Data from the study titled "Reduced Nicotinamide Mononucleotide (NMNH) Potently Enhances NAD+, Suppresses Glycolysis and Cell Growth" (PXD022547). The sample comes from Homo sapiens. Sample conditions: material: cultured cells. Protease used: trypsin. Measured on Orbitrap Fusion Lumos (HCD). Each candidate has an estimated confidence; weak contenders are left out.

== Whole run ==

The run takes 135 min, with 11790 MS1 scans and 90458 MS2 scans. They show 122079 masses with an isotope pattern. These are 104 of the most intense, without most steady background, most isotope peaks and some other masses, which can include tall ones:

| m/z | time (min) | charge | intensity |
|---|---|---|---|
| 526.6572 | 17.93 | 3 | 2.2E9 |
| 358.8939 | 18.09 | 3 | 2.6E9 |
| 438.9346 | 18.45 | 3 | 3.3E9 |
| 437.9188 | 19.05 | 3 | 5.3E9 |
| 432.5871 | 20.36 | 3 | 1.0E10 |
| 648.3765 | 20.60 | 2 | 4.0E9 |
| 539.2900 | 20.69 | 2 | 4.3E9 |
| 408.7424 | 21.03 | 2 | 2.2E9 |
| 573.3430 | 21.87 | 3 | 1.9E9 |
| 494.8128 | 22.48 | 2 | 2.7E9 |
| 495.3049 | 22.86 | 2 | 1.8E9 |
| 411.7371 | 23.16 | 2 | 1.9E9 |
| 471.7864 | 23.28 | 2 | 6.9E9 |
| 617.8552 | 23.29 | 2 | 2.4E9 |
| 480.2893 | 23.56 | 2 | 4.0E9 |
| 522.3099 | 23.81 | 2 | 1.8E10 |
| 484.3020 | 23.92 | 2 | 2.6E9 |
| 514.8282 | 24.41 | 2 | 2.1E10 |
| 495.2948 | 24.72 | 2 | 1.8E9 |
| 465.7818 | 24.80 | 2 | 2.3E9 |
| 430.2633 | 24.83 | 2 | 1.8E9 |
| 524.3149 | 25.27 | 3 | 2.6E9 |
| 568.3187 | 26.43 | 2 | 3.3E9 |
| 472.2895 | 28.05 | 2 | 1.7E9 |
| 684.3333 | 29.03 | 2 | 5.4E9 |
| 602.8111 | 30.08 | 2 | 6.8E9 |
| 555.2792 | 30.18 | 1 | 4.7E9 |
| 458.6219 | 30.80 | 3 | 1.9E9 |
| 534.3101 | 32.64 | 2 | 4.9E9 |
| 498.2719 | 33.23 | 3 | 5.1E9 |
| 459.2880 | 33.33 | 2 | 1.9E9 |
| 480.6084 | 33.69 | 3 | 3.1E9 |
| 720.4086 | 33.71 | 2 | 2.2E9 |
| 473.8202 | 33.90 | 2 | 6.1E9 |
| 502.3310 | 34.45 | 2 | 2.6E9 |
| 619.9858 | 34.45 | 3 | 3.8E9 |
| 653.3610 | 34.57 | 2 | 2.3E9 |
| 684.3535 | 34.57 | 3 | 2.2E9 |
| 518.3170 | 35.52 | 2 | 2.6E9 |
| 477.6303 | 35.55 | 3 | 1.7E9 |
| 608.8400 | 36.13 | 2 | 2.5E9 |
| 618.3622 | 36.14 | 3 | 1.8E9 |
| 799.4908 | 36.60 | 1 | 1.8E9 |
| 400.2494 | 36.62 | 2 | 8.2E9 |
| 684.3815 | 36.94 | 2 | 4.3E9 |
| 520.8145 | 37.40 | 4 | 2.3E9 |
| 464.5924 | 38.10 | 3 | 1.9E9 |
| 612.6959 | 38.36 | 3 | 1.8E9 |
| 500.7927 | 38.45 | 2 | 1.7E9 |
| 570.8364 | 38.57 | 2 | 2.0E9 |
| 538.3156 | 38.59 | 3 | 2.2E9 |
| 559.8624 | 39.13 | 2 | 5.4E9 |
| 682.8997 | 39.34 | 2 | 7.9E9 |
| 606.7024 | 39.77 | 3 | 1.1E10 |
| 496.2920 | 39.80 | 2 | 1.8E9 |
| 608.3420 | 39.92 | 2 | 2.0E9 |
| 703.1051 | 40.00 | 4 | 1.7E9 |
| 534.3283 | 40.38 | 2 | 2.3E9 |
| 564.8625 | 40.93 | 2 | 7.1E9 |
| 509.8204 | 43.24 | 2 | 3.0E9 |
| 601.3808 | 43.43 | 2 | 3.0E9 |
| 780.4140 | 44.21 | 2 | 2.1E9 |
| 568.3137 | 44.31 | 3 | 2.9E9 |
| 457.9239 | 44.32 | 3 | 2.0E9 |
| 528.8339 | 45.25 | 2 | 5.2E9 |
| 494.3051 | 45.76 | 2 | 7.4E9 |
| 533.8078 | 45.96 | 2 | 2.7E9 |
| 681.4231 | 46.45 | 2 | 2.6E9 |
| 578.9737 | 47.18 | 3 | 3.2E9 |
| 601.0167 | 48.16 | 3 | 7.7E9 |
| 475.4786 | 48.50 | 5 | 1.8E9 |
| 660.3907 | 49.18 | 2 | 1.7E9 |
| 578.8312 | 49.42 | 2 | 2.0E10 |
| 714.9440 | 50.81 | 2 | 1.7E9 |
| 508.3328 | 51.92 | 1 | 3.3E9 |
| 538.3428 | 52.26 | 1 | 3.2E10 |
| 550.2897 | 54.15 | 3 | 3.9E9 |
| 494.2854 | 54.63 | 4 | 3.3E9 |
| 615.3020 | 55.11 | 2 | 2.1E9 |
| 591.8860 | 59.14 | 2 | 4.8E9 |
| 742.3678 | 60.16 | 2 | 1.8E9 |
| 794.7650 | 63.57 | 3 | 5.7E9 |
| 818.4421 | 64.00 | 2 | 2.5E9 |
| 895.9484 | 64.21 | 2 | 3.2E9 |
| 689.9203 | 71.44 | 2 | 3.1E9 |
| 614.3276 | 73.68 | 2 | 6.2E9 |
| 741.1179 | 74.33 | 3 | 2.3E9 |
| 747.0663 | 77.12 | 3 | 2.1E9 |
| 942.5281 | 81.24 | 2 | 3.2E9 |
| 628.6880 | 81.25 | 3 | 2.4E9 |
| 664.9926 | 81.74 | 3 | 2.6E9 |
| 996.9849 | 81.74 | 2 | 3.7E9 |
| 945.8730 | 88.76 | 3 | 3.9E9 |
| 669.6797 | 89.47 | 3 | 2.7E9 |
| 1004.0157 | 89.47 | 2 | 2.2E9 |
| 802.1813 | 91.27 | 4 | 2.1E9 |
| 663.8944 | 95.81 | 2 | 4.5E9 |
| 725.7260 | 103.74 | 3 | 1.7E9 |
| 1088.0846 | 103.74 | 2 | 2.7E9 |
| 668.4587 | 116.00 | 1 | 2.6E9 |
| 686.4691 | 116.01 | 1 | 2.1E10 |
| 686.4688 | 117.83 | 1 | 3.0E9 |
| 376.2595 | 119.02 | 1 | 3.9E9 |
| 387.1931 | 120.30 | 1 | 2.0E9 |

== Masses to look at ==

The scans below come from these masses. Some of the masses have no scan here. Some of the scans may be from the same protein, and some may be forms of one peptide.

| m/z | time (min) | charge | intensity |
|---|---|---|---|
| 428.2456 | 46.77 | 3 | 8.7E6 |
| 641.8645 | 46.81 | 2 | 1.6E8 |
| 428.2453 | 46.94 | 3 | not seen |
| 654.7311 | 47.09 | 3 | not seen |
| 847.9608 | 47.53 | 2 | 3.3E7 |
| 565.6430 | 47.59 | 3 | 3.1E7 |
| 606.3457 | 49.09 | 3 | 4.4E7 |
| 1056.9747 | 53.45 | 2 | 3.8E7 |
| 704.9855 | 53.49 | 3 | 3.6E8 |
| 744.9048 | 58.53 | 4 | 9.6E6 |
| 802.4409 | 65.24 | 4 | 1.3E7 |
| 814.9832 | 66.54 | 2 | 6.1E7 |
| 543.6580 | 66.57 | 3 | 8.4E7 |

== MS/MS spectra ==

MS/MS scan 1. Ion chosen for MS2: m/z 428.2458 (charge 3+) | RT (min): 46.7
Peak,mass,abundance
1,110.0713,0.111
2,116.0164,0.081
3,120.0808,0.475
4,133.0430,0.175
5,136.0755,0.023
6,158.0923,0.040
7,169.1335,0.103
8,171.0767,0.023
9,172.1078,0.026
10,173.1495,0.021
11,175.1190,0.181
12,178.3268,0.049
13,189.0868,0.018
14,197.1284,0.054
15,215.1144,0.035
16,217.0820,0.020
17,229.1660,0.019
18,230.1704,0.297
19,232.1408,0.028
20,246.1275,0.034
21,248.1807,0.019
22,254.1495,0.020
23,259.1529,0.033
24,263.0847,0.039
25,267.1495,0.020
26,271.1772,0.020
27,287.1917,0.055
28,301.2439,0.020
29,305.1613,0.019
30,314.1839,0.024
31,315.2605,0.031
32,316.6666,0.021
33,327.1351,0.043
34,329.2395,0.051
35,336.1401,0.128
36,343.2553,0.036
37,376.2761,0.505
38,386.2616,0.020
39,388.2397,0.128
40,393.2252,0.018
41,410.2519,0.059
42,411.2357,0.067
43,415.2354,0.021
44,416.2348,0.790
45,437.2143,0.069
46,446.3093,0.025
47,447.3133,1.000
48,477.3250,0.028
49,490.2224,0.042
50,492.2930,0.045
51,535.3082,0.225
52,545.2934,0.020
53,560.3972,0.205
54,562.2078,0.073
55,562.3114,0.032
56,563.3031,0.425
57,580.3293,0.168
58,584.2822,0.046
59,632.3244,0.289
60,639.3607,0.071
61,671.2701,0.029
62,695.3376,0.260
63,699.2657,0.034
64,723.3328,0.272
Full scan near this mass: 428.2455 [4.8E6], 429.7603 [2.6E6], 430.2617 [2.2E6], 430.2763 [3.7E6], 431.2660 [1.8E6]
First choice: [+229.1629]-GEFC[+57.0215]IAK[+229.1629]
Reliability: 0.98
Peak assignments:
120.0808	immonium F
133.0430	immonium C(cam)
230.1704	tag ion
287.1917	b(1)+
376.2761	y(1)+
388.2397	a(2)+
416.2348	b(2)+
447.3133	y(2)+
535.3082	a(3)+
545.2934	b(3)-H2O+
560.3972	y(3)+
563.3031	b(3)+
695.3376	a(4)+
723.3328	b(4)+

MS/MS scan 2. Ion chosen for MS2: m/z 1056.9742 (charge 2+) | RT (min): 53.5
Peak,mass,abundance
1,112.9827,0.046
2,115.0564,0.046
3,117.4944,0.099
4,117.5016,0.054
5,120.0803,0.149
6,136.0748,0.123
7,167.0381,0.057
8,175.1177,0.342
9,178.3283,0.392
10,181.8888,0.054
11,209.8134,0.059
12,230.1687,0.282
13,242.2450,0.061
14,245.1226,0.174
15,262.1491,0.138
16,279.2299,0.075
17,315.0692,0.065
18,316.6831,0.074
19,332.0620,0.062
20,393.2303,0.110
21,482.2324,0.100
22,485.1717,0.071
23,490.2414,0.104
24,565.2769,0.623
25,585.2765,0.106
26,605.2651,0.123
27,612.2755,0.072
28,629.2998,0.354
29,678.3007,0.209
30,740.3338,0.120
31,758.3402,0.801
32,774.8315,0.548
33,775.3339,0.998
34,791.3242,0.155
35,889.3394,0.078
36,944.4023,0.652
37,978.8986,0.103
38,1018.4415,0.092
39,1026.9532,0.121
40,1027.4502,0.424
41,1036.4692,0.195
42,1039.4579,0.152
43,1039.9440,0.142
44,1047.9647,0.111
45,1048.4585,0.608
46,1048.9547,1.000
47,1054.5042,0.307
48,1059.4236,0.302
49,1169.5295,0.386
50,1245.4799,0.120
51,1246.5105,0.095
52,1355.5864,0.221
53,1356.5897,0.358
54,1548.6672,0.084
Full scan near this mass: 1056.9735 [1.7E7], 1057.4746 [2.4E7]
First choice: [+229.1629]-YGDFRADDADEFGYSR
Reliability: 0.99
Peak assignments:
120.0803	immonium F
136.0748	immonium Y
175.1177	y(1)+
230.1687	tag ion
245.1226	y(2)-NH3+
262.1491	y(2)+
393.2303	b(1)+
482.2324	y(4)+
565.2769	b(3)+
585.2765	b(8)++
612.2755	y(5)-NH3+
629.2998	y(5)+
678.3007	b(10)++
740.3338	y(6)-H2O+
758.3402	y(6)+
774.8315	y(13)++
775.3339	y(13)++ isotope
944.4023	y(8)+
1047.9647	precursor-H2O++
1048.4585	precursor-NH3++
1048.9547	precursor-NH3++ isotope
1054.5042	b(7)+
1059.4236	y(9)+
1169.5295	b(8)+
1245.4799	y(11)+
1355.5864	b(10)+
1356.5897	b(10)+ isotope
1548.6672	y(13)+

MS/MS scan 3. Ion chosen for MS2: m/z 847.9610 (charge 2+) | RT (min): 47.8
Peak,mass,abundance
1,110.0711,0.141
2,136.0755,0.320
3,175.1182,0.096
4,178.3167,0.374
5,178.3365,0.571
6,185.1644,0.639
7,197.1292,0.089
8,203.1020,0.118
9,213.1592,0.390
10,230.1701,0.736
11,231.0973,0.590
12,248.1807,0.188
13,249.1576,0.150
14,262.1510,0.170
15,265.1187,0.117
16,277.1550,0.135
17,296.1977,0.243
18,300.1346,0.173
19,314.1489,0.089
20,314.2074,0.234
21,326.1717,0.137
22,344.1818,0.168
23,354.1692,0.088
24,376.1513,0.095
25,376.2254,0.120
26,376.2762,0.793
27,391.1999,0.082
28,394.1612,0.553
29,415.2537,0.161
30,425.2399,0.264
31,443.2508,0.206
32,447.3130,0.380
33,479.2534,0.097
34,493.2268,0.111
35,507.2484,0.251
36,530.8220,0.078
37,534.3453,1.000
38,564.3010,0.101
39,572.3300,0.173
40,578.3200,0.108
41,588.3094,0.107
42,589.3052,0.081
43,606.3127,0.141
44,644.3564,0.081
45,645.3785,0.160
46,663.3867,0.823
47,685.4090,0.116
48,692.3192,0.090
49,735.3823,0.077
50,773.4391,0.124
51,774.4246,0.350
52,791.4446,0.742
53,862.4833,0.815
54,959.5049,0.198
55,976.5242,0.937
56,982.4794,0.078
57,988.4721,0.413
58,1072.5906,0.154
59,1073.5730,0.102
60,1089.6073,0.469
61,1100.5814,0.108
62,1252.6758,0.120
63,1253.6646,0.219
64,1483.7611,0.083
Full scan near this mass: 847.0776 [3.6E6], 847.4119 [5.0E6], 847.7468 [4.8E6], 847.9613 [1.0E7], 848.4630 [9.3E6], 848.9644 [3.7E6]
First choice: VITEYLNAQESAK[+229.1629]
Reliability: 0.99
Peak assignments:
136.0755	immonium Y
185.1644	a(2)+
203.1020	internal TE-CO
213.1592	b(2)+
230.1701	tag ion
231.0973	internal TE
249.1576	internal YL-CO
277.1550	internal YL
296.1977	b(3)-H2O+
314.2074	b(3)+
326.1717	internal ITE-H2O
344.1818	internal ITE
376.1513	internal TEY-H2O
376.2762	y(1)+
391.1999	internal YLN
394.1612	internal TEY
415.2537	a(4)+
425.2399	b(4)-H2O+
443.2508	b(4)+
447.3130	y(2)+
507.2484	internal ITEY
534.3453	y(3)+
578.3200	a(5)+
606.3127	b(5)+
645.3785	y(4)-H2O+
663.3867	y(4)+
773.4391	y(5)-H2O+
774.4246	y(5)-NH3+
791.4446	y(5)+
862.4833	y(6)+
959.5049	y(7)-NH3+
976.5242	y(7)+
1072.5906	y(8)-NH3+
1089.6073	y(8)+
1252.6758	y(9)+

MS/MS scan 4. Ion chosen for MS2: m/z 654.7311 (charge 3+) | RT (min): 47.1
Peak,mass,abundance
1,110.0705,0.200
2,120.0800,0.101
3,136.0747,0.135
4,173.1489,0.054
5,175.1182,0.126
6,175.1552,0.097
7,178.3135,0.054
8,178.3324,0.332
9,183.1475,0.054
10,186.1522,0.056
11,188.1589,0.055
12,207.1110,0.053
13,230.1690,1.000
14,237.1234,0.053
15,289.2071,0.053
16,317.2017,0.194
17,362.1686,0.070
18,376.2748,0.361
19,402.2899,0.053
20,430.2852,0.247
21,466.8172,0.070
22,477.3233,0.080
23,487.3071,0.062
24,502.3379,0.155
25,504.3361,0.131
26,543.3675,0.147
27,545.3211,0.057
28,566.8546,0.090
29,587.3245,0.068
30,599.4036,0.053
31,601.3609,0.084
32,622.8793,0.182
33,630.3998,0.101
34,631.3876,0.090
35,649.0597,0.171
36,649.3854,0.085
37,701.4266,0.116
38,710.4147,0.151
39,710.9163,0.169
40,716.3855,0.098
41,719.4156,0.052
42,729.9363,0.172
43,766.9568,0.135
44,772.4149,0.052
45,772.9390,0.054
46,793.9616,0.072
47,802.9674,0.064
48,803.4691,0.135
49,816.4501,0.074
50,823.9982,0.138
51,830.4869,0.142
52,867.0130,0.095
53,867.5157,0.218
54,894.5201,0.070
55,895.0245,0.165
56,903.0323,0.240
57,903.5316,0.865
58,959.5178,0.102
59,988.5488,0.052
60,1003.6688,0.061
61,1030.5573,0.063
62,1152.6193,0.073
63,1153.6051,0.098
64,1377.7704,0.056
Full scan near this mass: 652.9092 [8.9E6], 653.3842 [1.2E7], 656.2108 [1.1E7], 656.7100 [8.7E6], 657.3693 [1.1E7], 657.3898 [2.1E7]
First choice: [+229.1629]-SLLSAEEAAK[+229.1629]QK[+229.1629]
Reliability: 0.99
Peak assignments:
230.1690	tag ion
289.2071	a(1)+
317.2017	b(1)+
376.2748	y(1)+
402.2899	a(2)+
430.2852	b(2)+
466.8172	y(4)++
487.3071	y(2)-NH3+
502.3379	y(5)++
504.3361	y(2)+
543.3675	b(3)+
566.8546	y(6)++
630.3998	b(4)+
631.3876	y(7)++
649.0597	precursor-NH3+++
701.4266	b(5)+
710.4147	y(9)++
710.9163	y(9)++ isotope
729.9363	b(10)++
766.9568	y(10)++
793.9616	b(11)++
830.4869	b(6)+
959.5178	b(7)+
1003.6688	y(5)+
1030.5573	b(8)+

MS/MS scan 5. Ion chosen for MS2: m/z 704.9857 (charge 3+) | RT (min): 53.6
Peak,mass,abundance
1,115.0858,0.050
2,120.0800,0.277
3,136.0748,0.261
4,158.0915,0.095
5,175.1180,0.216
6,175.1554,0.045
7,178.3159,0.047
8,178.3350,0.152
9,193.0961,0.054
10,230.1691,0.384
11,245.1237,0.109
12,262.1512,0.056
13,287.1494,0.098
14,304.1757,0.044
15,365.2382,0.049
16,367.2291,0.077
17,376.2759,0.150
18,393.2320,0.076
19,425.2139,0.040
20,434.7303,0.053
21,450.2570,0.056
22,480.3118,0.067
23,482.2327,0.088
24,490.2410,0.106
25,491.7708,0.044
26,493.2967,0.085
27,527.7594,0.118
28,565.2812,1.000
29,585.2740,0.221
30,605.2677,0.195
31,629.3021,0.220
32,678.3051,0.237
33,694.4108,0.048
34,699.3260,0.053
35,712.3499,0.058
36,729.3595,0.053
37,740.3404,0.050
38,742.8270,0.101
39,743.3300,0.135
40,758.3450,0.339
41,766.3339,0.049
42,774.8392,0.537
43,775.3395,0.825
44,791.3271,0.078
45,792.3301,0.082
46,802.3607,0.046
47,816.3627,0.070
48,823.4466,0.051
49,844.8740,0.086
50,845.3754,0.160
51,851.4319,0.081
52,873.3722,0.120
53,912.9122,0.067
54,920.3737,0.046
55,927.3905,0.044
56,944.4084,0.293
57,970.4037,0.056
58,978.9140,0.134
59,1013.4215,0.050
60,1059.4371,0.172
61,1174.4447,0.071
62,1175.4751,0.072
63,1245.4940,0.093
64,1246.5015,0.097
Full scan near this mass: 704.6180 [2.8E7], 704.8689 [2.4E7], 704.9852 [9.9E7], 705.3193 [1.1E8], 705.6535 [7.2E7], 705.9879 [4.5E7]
Same neutral mass as scan 2, at another charge and at about the same time. The peaks in common include scan 2's y(2)+, y(4)+, y(5)+, y(6)+, y(8)+, y(9)+, y(11)+ and y(13)++.
First choice: [+229.1629]-YGDFRADDADEFGYSR
Reliability: 0.99
Peak assignments:
120.0800	immonium F
136.0748	immonium Y
158.0915	y(1)-NH3+
175.1180	y(1)+
230.1691	tag ion
245.1237	y(2)-NH3+
262.1512	y(2)+
304.1757	internal FR
365.2382	a(1)+
393.2320	b(1)+
425.2139	y(3)+
434.7303	b(5)++
450.2570	b(2)+
482.2327	y(4)+
490.2410	internal DFRA
527.7594	b(7)++
565.2812	b(3)+
585.2740	b(8)++
629.3021	y(5)+
678.3051	b(10)++
712.3499	b(4)+
740.3404	y(6)-H2O+
742.8270	b(11)++
743.3300	b(11)++ isotope
758.3450	y(6)+
766.3339	y(13)-NH3++
774.8392	y(13)++
775.3395	y(13)++ isotope
816.3627	b(12)++
844.8740	b(13)++
845.3754	b(13)++ isotope
851.4319	b(5)-NH3+
873.3722	y(7)+
927.3905	y(8)-NH3+
944.4084	y(8)+
1059.4371	y(9)+
1245.4940	y(11)+
1246.5015	y(11)+ isotope

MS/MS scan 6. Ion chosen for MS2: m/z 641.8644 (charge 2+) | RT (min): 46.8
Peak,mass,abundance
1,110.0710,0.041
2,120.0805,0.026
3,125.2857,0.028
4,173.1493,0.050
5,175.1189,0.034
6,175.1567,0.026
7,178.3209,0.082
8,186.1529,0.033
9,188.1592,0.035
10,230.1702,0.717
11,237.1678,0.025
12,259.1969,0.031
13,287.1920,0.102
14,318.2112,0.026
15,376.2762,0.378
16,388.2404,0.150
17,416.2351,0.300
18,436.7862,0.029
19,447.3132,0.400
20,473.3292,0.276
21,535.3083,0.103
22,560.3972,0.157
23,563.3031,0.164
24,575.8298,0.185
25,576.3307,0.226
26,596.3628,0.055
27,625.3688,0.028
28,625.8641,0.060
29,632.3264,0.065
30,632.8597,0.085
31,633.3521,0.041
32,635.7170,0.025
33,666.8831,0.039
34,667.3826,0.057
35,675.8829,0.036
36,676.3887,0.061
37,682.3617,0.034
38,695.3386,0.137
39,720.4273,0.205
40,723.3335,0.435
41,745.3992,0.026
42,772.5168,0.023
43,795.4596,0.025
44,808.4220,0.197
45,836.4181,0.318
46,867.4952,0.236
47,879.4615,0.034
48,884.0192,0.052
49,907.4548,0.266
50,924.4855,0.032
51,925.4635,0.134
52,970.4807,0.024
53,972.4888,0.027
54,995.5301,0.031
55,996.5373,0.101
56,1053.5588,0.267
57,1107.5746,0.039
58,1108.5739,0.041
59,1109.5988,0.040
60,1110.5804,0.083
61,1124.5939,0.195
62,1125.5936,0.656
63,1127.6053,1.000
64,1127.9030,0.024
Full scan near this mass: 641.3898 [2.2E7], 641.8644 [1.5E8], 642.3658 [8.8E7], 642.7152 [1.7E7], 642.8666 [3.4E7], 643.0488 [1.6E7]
The same neutral mass as scan 1, at another charge and at about the same time. Recurring here: that scan's b(1)+, b(2)+, b(3)+, b(4)+, y(1)+, y(2)+ and y(3)+.
First choice: [+229.1629]-GEFC[+57.0215]IAK[+229.1629]
Reliability: 0.99
Peak assignments:
120.0805	immonium F
230.1702	tag ion
259.1969	a(1)+
287.1920	b(1)+
376.2762	y(1)+
388.2404	a(2)+
416.2351	b(2)+
447.3132	y(2)+
535.3083	a(3)+
560.3972	y(3)+
563.3031	b(3)+
632.8597	precursor-H2O++
633.3521	precursor-NH3++
695.3386	a(4)+
720.4273	y(4)+
723.3335	b(4)+
808.4220	a(5)+
836.4181	b(5)+
867.4952	y(5)+
879.4615	a(6)+
907.4548	b(6)+
996.5373	y(6)+

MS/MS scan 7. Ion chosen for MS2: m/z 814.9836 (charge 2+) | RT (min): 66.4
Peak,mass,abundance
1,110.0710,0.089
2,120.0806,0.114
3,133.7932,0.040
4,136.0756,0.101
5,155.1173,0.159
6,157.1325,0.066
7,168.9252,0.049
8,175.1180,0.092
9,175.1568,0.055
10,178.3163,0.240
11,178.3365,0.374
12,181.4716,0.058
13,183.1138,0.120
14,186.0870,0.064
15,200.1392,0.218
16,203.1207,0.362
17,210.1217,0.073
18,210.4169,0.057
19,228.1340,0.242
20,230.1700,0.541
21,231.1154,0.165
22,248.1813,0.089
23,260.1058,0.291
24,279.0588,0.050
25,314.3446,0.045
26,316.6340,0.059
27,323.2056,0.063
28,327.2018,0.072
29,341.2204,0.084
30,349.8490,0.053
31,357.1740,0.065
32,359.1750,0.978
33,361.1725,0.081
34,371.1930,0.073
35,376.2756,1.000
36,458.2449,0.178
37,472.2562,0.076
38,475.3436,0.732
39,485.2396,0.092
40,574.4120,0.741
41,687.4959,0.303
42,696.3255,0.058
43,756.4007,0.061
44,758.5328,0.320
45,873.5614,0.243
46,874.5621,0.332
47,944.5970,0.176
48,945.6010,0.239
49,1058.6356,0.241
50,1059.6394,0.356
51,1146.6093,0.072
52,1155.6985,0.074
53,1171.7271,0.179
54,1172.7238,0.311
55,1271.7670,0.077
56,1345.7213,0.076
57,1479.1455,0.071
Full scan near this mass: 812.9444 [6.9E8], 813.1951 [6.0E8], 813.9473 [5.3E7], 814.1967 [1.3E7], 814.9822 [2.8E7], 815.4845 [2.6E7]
First choice: VMQVLNADAIVVK[+229.1629]
Reliability: 0.99
Peak assignments:
186.0870	internal NA
200.1392	internal QV-CO
203.1207	a(2)+
228.1340	internal QV
230.1700	tag ion
231.1154	b(2)+
260.1058	internal MQ
327.2018	internal VLN
341.2204	internal QVL
359.1750	b(3)+
371.1930	internal ADAI
376.2756	y(1)+
458.2449	b(4)+
472.2562	internal MQVL
475.3436	y(2)+
574.4120	y(3)+
687.4959	y(4)+
756.4007	b(7)+
758.5328	y(5)+
873.5614	y(6)+
944.5970	y(7)+
1058.6356	y(8)+
1171.7271	y(9)+

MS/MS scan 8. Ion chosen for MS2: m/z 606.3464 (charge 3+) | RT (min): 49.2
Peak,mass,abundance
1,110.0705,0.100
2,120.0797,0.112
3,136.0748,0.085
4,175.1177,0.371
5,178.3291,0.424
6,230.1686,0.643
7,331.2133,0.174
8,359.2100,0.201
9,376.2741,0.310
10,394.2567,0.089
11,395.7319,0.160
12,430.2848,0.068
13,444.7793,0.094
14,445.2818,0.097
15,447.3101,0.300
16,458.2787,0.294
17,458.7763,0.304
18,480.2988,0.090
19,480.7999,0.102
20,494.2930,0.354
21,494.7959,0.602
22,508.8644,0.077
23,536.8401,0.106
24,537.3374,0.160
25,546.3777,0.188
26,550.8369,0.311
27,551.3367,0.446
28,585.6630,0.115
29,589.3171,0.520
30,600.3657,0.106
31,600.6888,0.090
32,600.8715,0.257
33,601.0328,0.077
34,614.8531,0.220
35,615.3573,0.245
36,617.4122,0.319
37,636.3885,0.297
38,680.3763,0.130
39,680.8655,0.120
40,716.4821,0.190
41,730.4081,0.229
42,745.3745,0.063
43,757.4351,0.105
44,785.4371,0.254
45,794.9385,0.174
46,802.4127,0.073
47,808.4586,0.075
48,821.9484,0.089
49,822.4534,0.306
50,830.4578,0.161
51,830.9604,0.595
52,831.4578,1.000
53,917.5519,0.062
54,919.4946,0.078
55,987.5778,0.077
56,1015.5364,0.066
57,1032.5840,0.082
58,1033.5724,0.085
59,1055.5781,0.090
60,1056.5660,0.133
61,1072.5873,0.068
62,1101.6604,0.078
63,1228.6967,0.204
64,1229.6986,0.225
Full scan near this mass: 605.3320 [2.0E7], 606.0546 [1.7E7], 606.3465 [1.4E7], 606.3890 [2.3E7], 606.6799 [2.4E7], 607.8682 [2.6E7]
First choice: [+229.1629]-EVMPVLEEK[+229.1629]ER
Reliability: 0.99
Peak assignments:
175.1177	y(1)+
230.1686	tag ion
331.2133	y(3)++
359.2100	b(1)+
395.7319	y(4)++
430.2848	a(2)+
458.2787	b(2)+
589.3171	b(3)+
614.8531	y(8)++
615.3573	y(8)++ isotope
680.3763	y(9)++
757.4351	b(9)++
785.4371	b(5)+
821.9484	b(10)++
919.4946	y(5)+
1032.5840	y(6)+
1228.6967	y(8)+
1229.6986	y(8)+ isotope

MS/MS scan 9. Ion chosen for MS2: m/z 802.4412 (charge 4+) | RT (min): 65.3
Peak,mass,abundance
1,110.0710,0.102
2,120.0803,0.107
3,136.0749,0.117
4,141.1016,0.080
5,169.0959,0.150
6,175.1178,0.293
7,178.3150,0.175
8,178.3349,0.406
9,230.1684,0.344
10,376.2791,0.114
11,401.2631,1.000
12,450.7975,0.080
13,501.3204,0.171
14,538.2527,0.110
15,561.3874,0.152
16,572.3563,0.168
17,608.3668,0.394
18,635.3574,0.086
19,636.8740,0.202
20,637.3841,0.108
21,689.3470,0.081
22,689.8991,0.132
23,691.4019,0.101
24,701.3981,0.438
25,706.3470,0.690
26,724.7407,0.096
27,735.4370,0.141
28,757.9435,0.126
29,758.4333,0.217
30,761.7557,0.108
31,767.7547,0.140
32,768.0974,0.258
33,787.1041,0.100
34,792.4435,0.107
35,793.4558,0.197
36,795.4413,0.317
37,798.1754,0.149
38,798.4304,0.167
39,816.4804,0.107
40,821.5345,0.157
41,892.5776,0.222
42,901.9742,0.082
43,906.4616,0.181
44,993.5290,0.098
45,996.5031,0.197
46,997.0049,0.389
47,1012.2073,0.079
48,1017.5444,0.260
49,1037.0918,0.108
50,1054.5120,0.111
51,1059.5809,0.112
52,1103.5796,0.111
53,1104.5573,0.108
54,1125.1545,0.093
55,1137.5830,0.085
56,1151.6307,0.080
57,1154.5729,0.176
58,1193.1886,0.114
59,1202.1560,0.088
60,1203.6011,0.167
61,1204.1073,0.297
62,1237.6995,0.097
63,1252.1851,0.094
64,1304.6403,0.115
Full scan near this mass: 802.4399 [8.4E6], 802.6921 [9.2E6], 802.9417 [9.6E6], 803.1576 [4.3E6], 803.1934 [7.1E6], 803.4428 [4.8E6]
First choice: [+229.1629]-K[+229.1629]VN[+0.9840]VTVDYIRPASPATETVPAFSER
Reliability: 0.90
Peak assignments:
120.0803	immonium F
136.0749	immonium Y
175.1178	y(1)+
230.1684	tag ion
401.2631	b(3)++
450.7975	b(4)++
501.3204	b(5)++
538.2527	y(4)+
608.3668	b(7)++
689.8991	b(8)++
706.3470	y(6)+
724.7407	b(16)+++
767.7547	b(17)+++
798.1754	precursor-NH3++++
798.4304	precursor-NH3++++ isotope
906.4616	y(8)+
996.5031	y(18)++
997.0049	y(18)++ isotope
1203.6011	y(22)++
1204.1073	y(22)++ isotope
1304.6403	y(12)+

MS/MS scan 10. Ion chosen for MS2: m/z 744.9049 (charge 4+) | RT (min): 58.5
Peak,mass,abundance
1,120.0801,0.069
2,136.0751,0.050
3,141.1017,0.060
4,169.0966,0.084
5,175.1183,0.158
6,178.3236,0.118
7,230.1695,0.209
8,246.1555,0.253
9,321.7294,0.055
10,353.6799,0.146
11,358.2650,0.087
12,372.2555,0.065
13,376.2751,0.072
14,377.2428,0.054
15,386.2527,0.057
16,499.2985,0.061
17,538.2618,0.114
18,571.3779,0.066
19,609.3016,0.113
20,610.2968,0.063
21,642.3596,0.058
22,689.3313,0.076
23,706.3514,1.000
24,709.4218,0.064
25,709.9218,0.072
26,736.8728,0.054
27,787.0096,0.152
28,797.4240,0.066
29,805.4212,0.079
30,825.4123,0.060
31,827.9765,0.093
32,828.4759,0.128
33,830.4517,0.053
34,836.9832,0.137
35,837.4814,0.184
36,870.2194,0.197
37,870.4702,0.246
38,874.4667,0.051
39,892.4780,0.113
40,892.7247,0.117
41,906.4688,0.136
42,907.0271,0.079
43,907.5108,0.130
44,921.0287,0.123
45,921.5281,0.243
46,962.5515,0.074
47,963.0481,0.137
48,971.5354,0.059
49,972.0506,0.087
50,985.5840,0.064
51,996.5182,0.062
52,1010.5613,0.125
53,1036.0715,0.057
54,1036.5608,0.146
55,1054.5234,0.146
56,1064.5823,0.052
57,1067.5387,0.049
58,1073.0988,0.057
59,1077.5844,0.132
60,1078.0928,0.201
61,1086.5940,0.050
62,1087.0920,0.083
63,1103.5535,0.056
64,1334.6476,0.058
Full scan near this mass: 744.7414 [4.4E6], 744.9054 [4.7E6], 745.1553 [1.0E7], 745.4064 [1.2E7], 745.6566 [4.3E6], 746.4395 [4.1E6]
Against scan 9, the neutral mass is about 230.15 Da lighter. The peaks in common include that scan's y(1)+, y(4)+, y(6)+, y(8)+ and y(18)++. Moved by the same mass, divided by the ion's charge: scan 9's b(5)++ to 386.2527.
First choice: [+229.1629]-KVNVTVDYIRPASPATETVPAFSER
Reliability: 0.60
Runners-up: K[+229.1629]VNVTVDYIRPASPATETVPAFSER (prob. 0.40)
Peak assignments (first sequence):
120.0801	immonium F
136.0751	immonium Y
141.1017	internal PA-CO
169.0966	internal PA
175.1183	y(1)+
230.1695	tag ion
353.6799	y(6)++
358.2650	b(1)+
377.2428	b(5)-H2O++
386.2527	b(5)++
538.2618	y(4)+
571.3779	b(3)+
609.3016	y(5)+
689.3313	y(6)-NH3+
706.3514	y(6)+
709.4218	b(10)++
709.9218	b(10)++ isotope
805.4212	y(7)+
827.9765	b(13)-H2O++
828.4759	b(13)-NH3++
836.9832	b(13)++
837.4814	b(13)++ isotope
906.4688	y(8)+
921.0287	b(15)++
921.5281	b(15)++ isotope
962.5515	b(16)-H2O++
963.0481	b(16)-H2O++ isotope
985.5840	b(7)+
996.5182	y(18)++
1036.0715	b(17)++
1077.5844	b(18)-H2O++
1078.0928	b(18)-NH3++
1086.5940	b(18)++
1087.0920	b(18)++ isotope
1103.5535	y(20)++

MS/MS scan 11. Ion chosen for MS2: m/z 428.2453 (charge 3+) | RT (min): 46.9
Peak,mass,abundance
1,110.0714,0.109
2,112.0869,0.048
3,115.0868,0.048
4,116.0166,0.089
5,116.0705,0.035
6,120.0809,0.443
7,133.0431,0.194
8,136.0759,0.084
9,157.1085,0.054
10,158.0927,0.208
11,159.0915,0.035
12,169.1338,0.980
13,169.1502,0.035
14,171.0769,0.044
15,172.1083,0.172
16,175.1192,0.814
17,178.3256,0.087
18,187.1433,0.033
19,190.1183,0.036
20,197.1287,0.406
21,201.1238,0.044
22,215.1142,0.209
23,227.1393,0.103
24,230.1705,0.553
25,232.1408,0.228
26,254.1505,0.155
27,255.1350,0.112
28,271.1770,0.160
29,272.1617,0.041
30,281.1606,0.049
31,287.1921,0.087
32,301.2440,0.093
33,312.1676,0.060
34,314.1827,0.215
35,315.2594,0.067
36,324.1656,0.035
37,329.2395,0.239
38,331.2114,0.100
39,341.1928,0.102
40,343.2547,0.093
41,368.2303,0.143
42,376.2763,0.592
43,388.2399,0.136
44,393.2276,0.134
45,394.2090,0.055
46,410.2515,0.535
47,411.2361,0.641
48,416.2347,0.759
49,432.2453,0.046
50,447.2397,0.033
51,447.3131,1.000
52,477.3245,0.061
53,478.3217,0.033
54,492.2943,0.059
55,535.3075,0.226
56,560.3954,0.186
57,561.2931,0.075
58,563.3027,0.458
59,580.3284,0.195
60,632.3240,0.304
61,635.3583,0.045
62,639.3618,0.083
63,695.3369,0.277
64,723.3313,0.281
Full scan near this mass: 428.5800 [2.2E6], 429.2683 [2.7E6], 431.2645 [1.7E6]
Same neutral mass as scan 6, in a different charge state and at about the same time. Recurring here: scan 6's b(1)+, b(2)+, b(3)+, b(4)+, y(1)+, y(2)+ and y(3)+.
First choice: [+229.1629]-GEFC[+57.0215]IAK[+229.1629]
Reliability: 0.98
Peak assignments:
120.0809	immonium F
133.0431	immonium C(cam)
230.1705	tag ion
287.1921	b(1)+
376.2763	y(1)+
388.2399	a(2)+
416.2347	b(2)+
447.3131	y(2)+
535.3075	a(3)+
560.3954	y(3)+
563.3027	b(3)+
695.3369	a(4)+
723.3313	b(4)+

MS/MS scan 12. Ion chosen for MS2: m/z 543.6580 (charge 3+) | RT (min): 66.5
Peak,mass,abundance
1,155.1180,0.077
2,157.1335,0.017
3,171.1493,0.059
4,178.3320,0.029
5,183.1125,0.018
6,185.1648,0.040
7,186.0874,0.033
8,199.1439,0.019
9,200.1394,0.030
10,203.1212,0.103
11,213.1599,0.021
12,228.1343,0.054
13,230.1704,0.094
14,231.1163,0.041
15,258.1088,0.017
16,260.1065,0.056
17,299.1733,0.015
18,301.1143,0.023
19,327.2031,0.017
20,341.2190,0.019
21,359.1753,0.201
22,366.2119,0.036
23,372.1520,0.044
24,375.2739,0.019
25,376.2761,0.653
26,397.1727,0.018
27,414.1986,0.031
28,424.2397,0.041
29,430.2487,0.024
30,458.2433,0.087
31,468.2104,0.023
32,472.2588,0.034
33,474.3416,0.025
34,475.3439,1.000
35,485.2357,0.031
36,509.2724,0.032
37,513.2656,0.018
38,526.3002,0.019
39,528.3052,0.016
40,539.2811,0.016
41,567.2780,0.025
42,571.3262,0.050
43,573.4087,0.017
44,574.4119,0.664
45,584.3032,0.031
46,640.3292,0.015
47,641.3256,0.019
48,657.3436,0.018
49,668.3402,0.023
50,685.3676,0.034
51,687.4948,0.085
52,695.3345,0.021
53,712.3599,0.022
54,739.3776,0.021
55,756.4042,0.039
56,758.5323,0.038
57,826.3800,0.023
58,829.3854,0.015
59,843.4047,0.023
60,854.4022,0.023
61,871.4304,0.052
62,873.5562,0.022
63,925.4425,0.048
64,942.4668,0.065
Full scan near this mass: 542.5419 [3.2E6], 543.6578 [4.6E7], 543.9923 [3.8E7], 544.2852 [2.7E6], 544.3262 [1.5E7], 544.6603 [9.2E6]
Same neutral mass as scan 7, at another charge and at about the same time. The peaks in common include that scan's b(4)+, b(7)+, y(1)+, y(2)+, y(3)+, y(4)+, y(5)+ and y(6)+.
First choice: VMQVLNADAIVVK[+229.1629]
Reliability: 0.99
Peak assignments:
171.1493	internal VV-CO
185.1648	internal VL-CO
186.0874	internal NA
199.1439	internal VV
200.1394	internal QV-CO
203.1212	a(2)+
213.1599	internal VL
228.1343	internal QV
230.1704	tag ion
231.1163	b(2)+
258.1088	internal ADA
260.1065	internal MQ
299.1733	internal LNA
301.1143	internal NAD
327.2031	internal VLN
341.2190	internal QVL
359.1753	b(3)+
372.1520	internal NADA
376.2761	y(1)+
414.1986	internal LNAD
430.2487	a(4)+
458.2433	b(4)+
472.2588	internal MQVL
475.3439	y(2)+
571.3262	b(5)+
574.4119	y(3)+
668.3402	b(6)-NH3+
685.3676	b(6)+
687.4948	y(4)+
739.3776	b(7)-NH3+
756.4042	b(7)+
758.5323	y(5)+
854.4022	b(8)-NH3+
871.4304	b(8)+
873.5562	y(6)+
925.4425	b(9)-NH3+
942.4668	b(9)+

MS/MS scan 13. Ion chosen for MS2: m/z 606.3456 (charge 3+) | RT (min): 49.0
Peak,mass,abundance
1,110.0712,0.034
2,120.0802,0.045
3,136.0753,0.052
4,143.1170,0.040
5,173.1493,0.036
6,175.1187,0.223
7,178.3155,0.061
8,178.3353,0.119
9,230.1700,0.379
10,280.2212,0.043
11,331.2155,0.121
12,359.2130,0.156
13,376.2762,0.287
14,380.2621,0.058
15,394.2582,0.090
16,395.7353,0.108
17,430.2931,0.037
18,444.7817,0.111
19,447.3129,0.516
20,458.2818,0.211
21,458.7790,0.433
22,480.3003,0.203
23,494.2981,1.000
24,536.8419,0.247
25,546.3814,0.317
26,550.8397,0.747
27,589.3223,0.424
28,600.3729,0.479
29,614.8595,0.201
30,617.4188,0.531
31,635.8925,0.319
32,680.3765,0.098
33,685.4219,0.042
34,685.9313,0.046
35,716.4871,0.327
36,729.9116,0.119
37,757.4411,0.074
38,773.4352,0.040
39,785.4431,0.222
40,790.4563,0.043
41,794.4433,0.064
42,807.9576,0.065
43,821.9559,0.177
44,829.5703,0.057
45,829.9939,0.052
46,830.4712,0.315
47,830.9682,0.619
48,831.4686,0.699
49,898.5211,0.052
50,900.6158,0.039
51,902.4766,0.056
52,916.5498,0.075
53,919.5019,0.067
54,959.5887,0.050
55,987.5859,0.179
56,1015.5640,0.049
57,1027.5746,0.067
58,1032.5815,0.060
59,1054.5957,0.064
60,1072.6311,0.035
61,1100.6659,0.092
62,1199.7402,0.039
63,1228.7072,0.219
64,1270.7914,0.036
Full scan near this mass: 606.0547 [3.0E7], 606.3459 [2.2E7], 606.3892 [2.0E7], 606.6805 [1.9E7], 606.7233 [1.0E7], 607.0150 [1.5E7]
Same precursor as scan 8 and at about the same time. Recurring here: scan 8's y(1)+, y(3)++, y(4)++, y(5)+, y(6)+, y(8)+, y(8)++ and y(9)++.
First choice: [+229.1629]-EVMPVLEEK[+229.1629]ER
Reliability: 0.99
Peak assignments:
175.1187	y(1)+
230.1700	tag ion
331.2155	y(3)++
359.2130	b(1)+
395.7353	y(4)++
430.2931	a(2)+
458.2818	b(2)+
589.3223	b(3)+
614.8595	y(8)++
680.3765	y(9)++
729.9116	y(10)++
757.4411	b(9)++
773.4352	y(4)-NH3+
785.4431	b(5)+
790.4563	y(4)+
821.9559	b(10)++
898.5211	b(6)+
902.4766	y(5)-NH3+
919.5019	y(5)+
1015.5640	y(6)-NH3+
1027.5746	b(7)+
1032.5815	y(6)+
1228.7072	y(8)+

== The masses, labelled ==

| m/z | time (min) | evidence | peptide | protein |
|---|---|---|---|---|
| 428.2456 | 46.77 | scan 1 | [+229.1629]-GEFC[+57.0215]IAK[+229.1629] | SND1 |
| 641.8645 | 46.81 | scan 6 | [+229.1629]-GEFC[+57.0215]IAK[+229.1629] | SND1 |
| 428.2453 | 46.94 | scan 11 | [+229.1629]-GEFC[+57.0215]IAK[+229.1629] | SND1 |
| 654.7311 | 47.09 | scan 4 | [+229.1629]-SLLSAEEAAK[+229.1629]QK[+229.1629] | SND1 |
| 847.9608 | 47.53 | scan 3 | VITEYLNAQESAK[+229.1629] | SND1 |
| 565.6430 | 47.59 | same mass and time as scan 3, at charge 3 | VITEYLNAQESAK[+229.1629] | SND1 |
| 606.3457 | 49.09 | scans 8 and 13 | [+229.1629]-EVMPVLEEK[+229.1629]ER | SND1 |
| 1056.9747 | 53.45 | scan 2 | [+229.1629]-YGDFRADDADEFGYSR | SND1 |
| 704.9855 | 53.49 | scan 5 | [+229.1629]-YGDFRADDADEFGYSR | SND1 |
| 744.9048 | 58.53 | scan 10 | [+229.1629]-KVNVTVDYIRPASPATETVPAFSER (site uncertain) | SND1 |
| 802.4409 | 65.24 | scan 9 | [+229.1629]-K[+229.1629]VN[+0.9840]VTVDYIRPASPATETVPAFSER | SND1 |
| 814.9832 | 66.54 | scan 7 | VMQVLNADAIVVK[+229.1629] | SND1 |
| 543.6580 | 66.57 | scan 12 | VMQVLNADAIVVK[+229.1629] | SND1 |

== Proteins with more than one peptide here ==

- Scans 1, 2, 3, 4, 5, 6, 7, 8, 9, 10, 11, 12 and 13: 7 peptides of Staphylococcal nuclease domain-containing protein 1 (SND1, Q7KZF4). These scans cover residues 347-359, 414-438, 642-653, 668-678, 733-739, 874-886 and 895-910 of its 910 residues.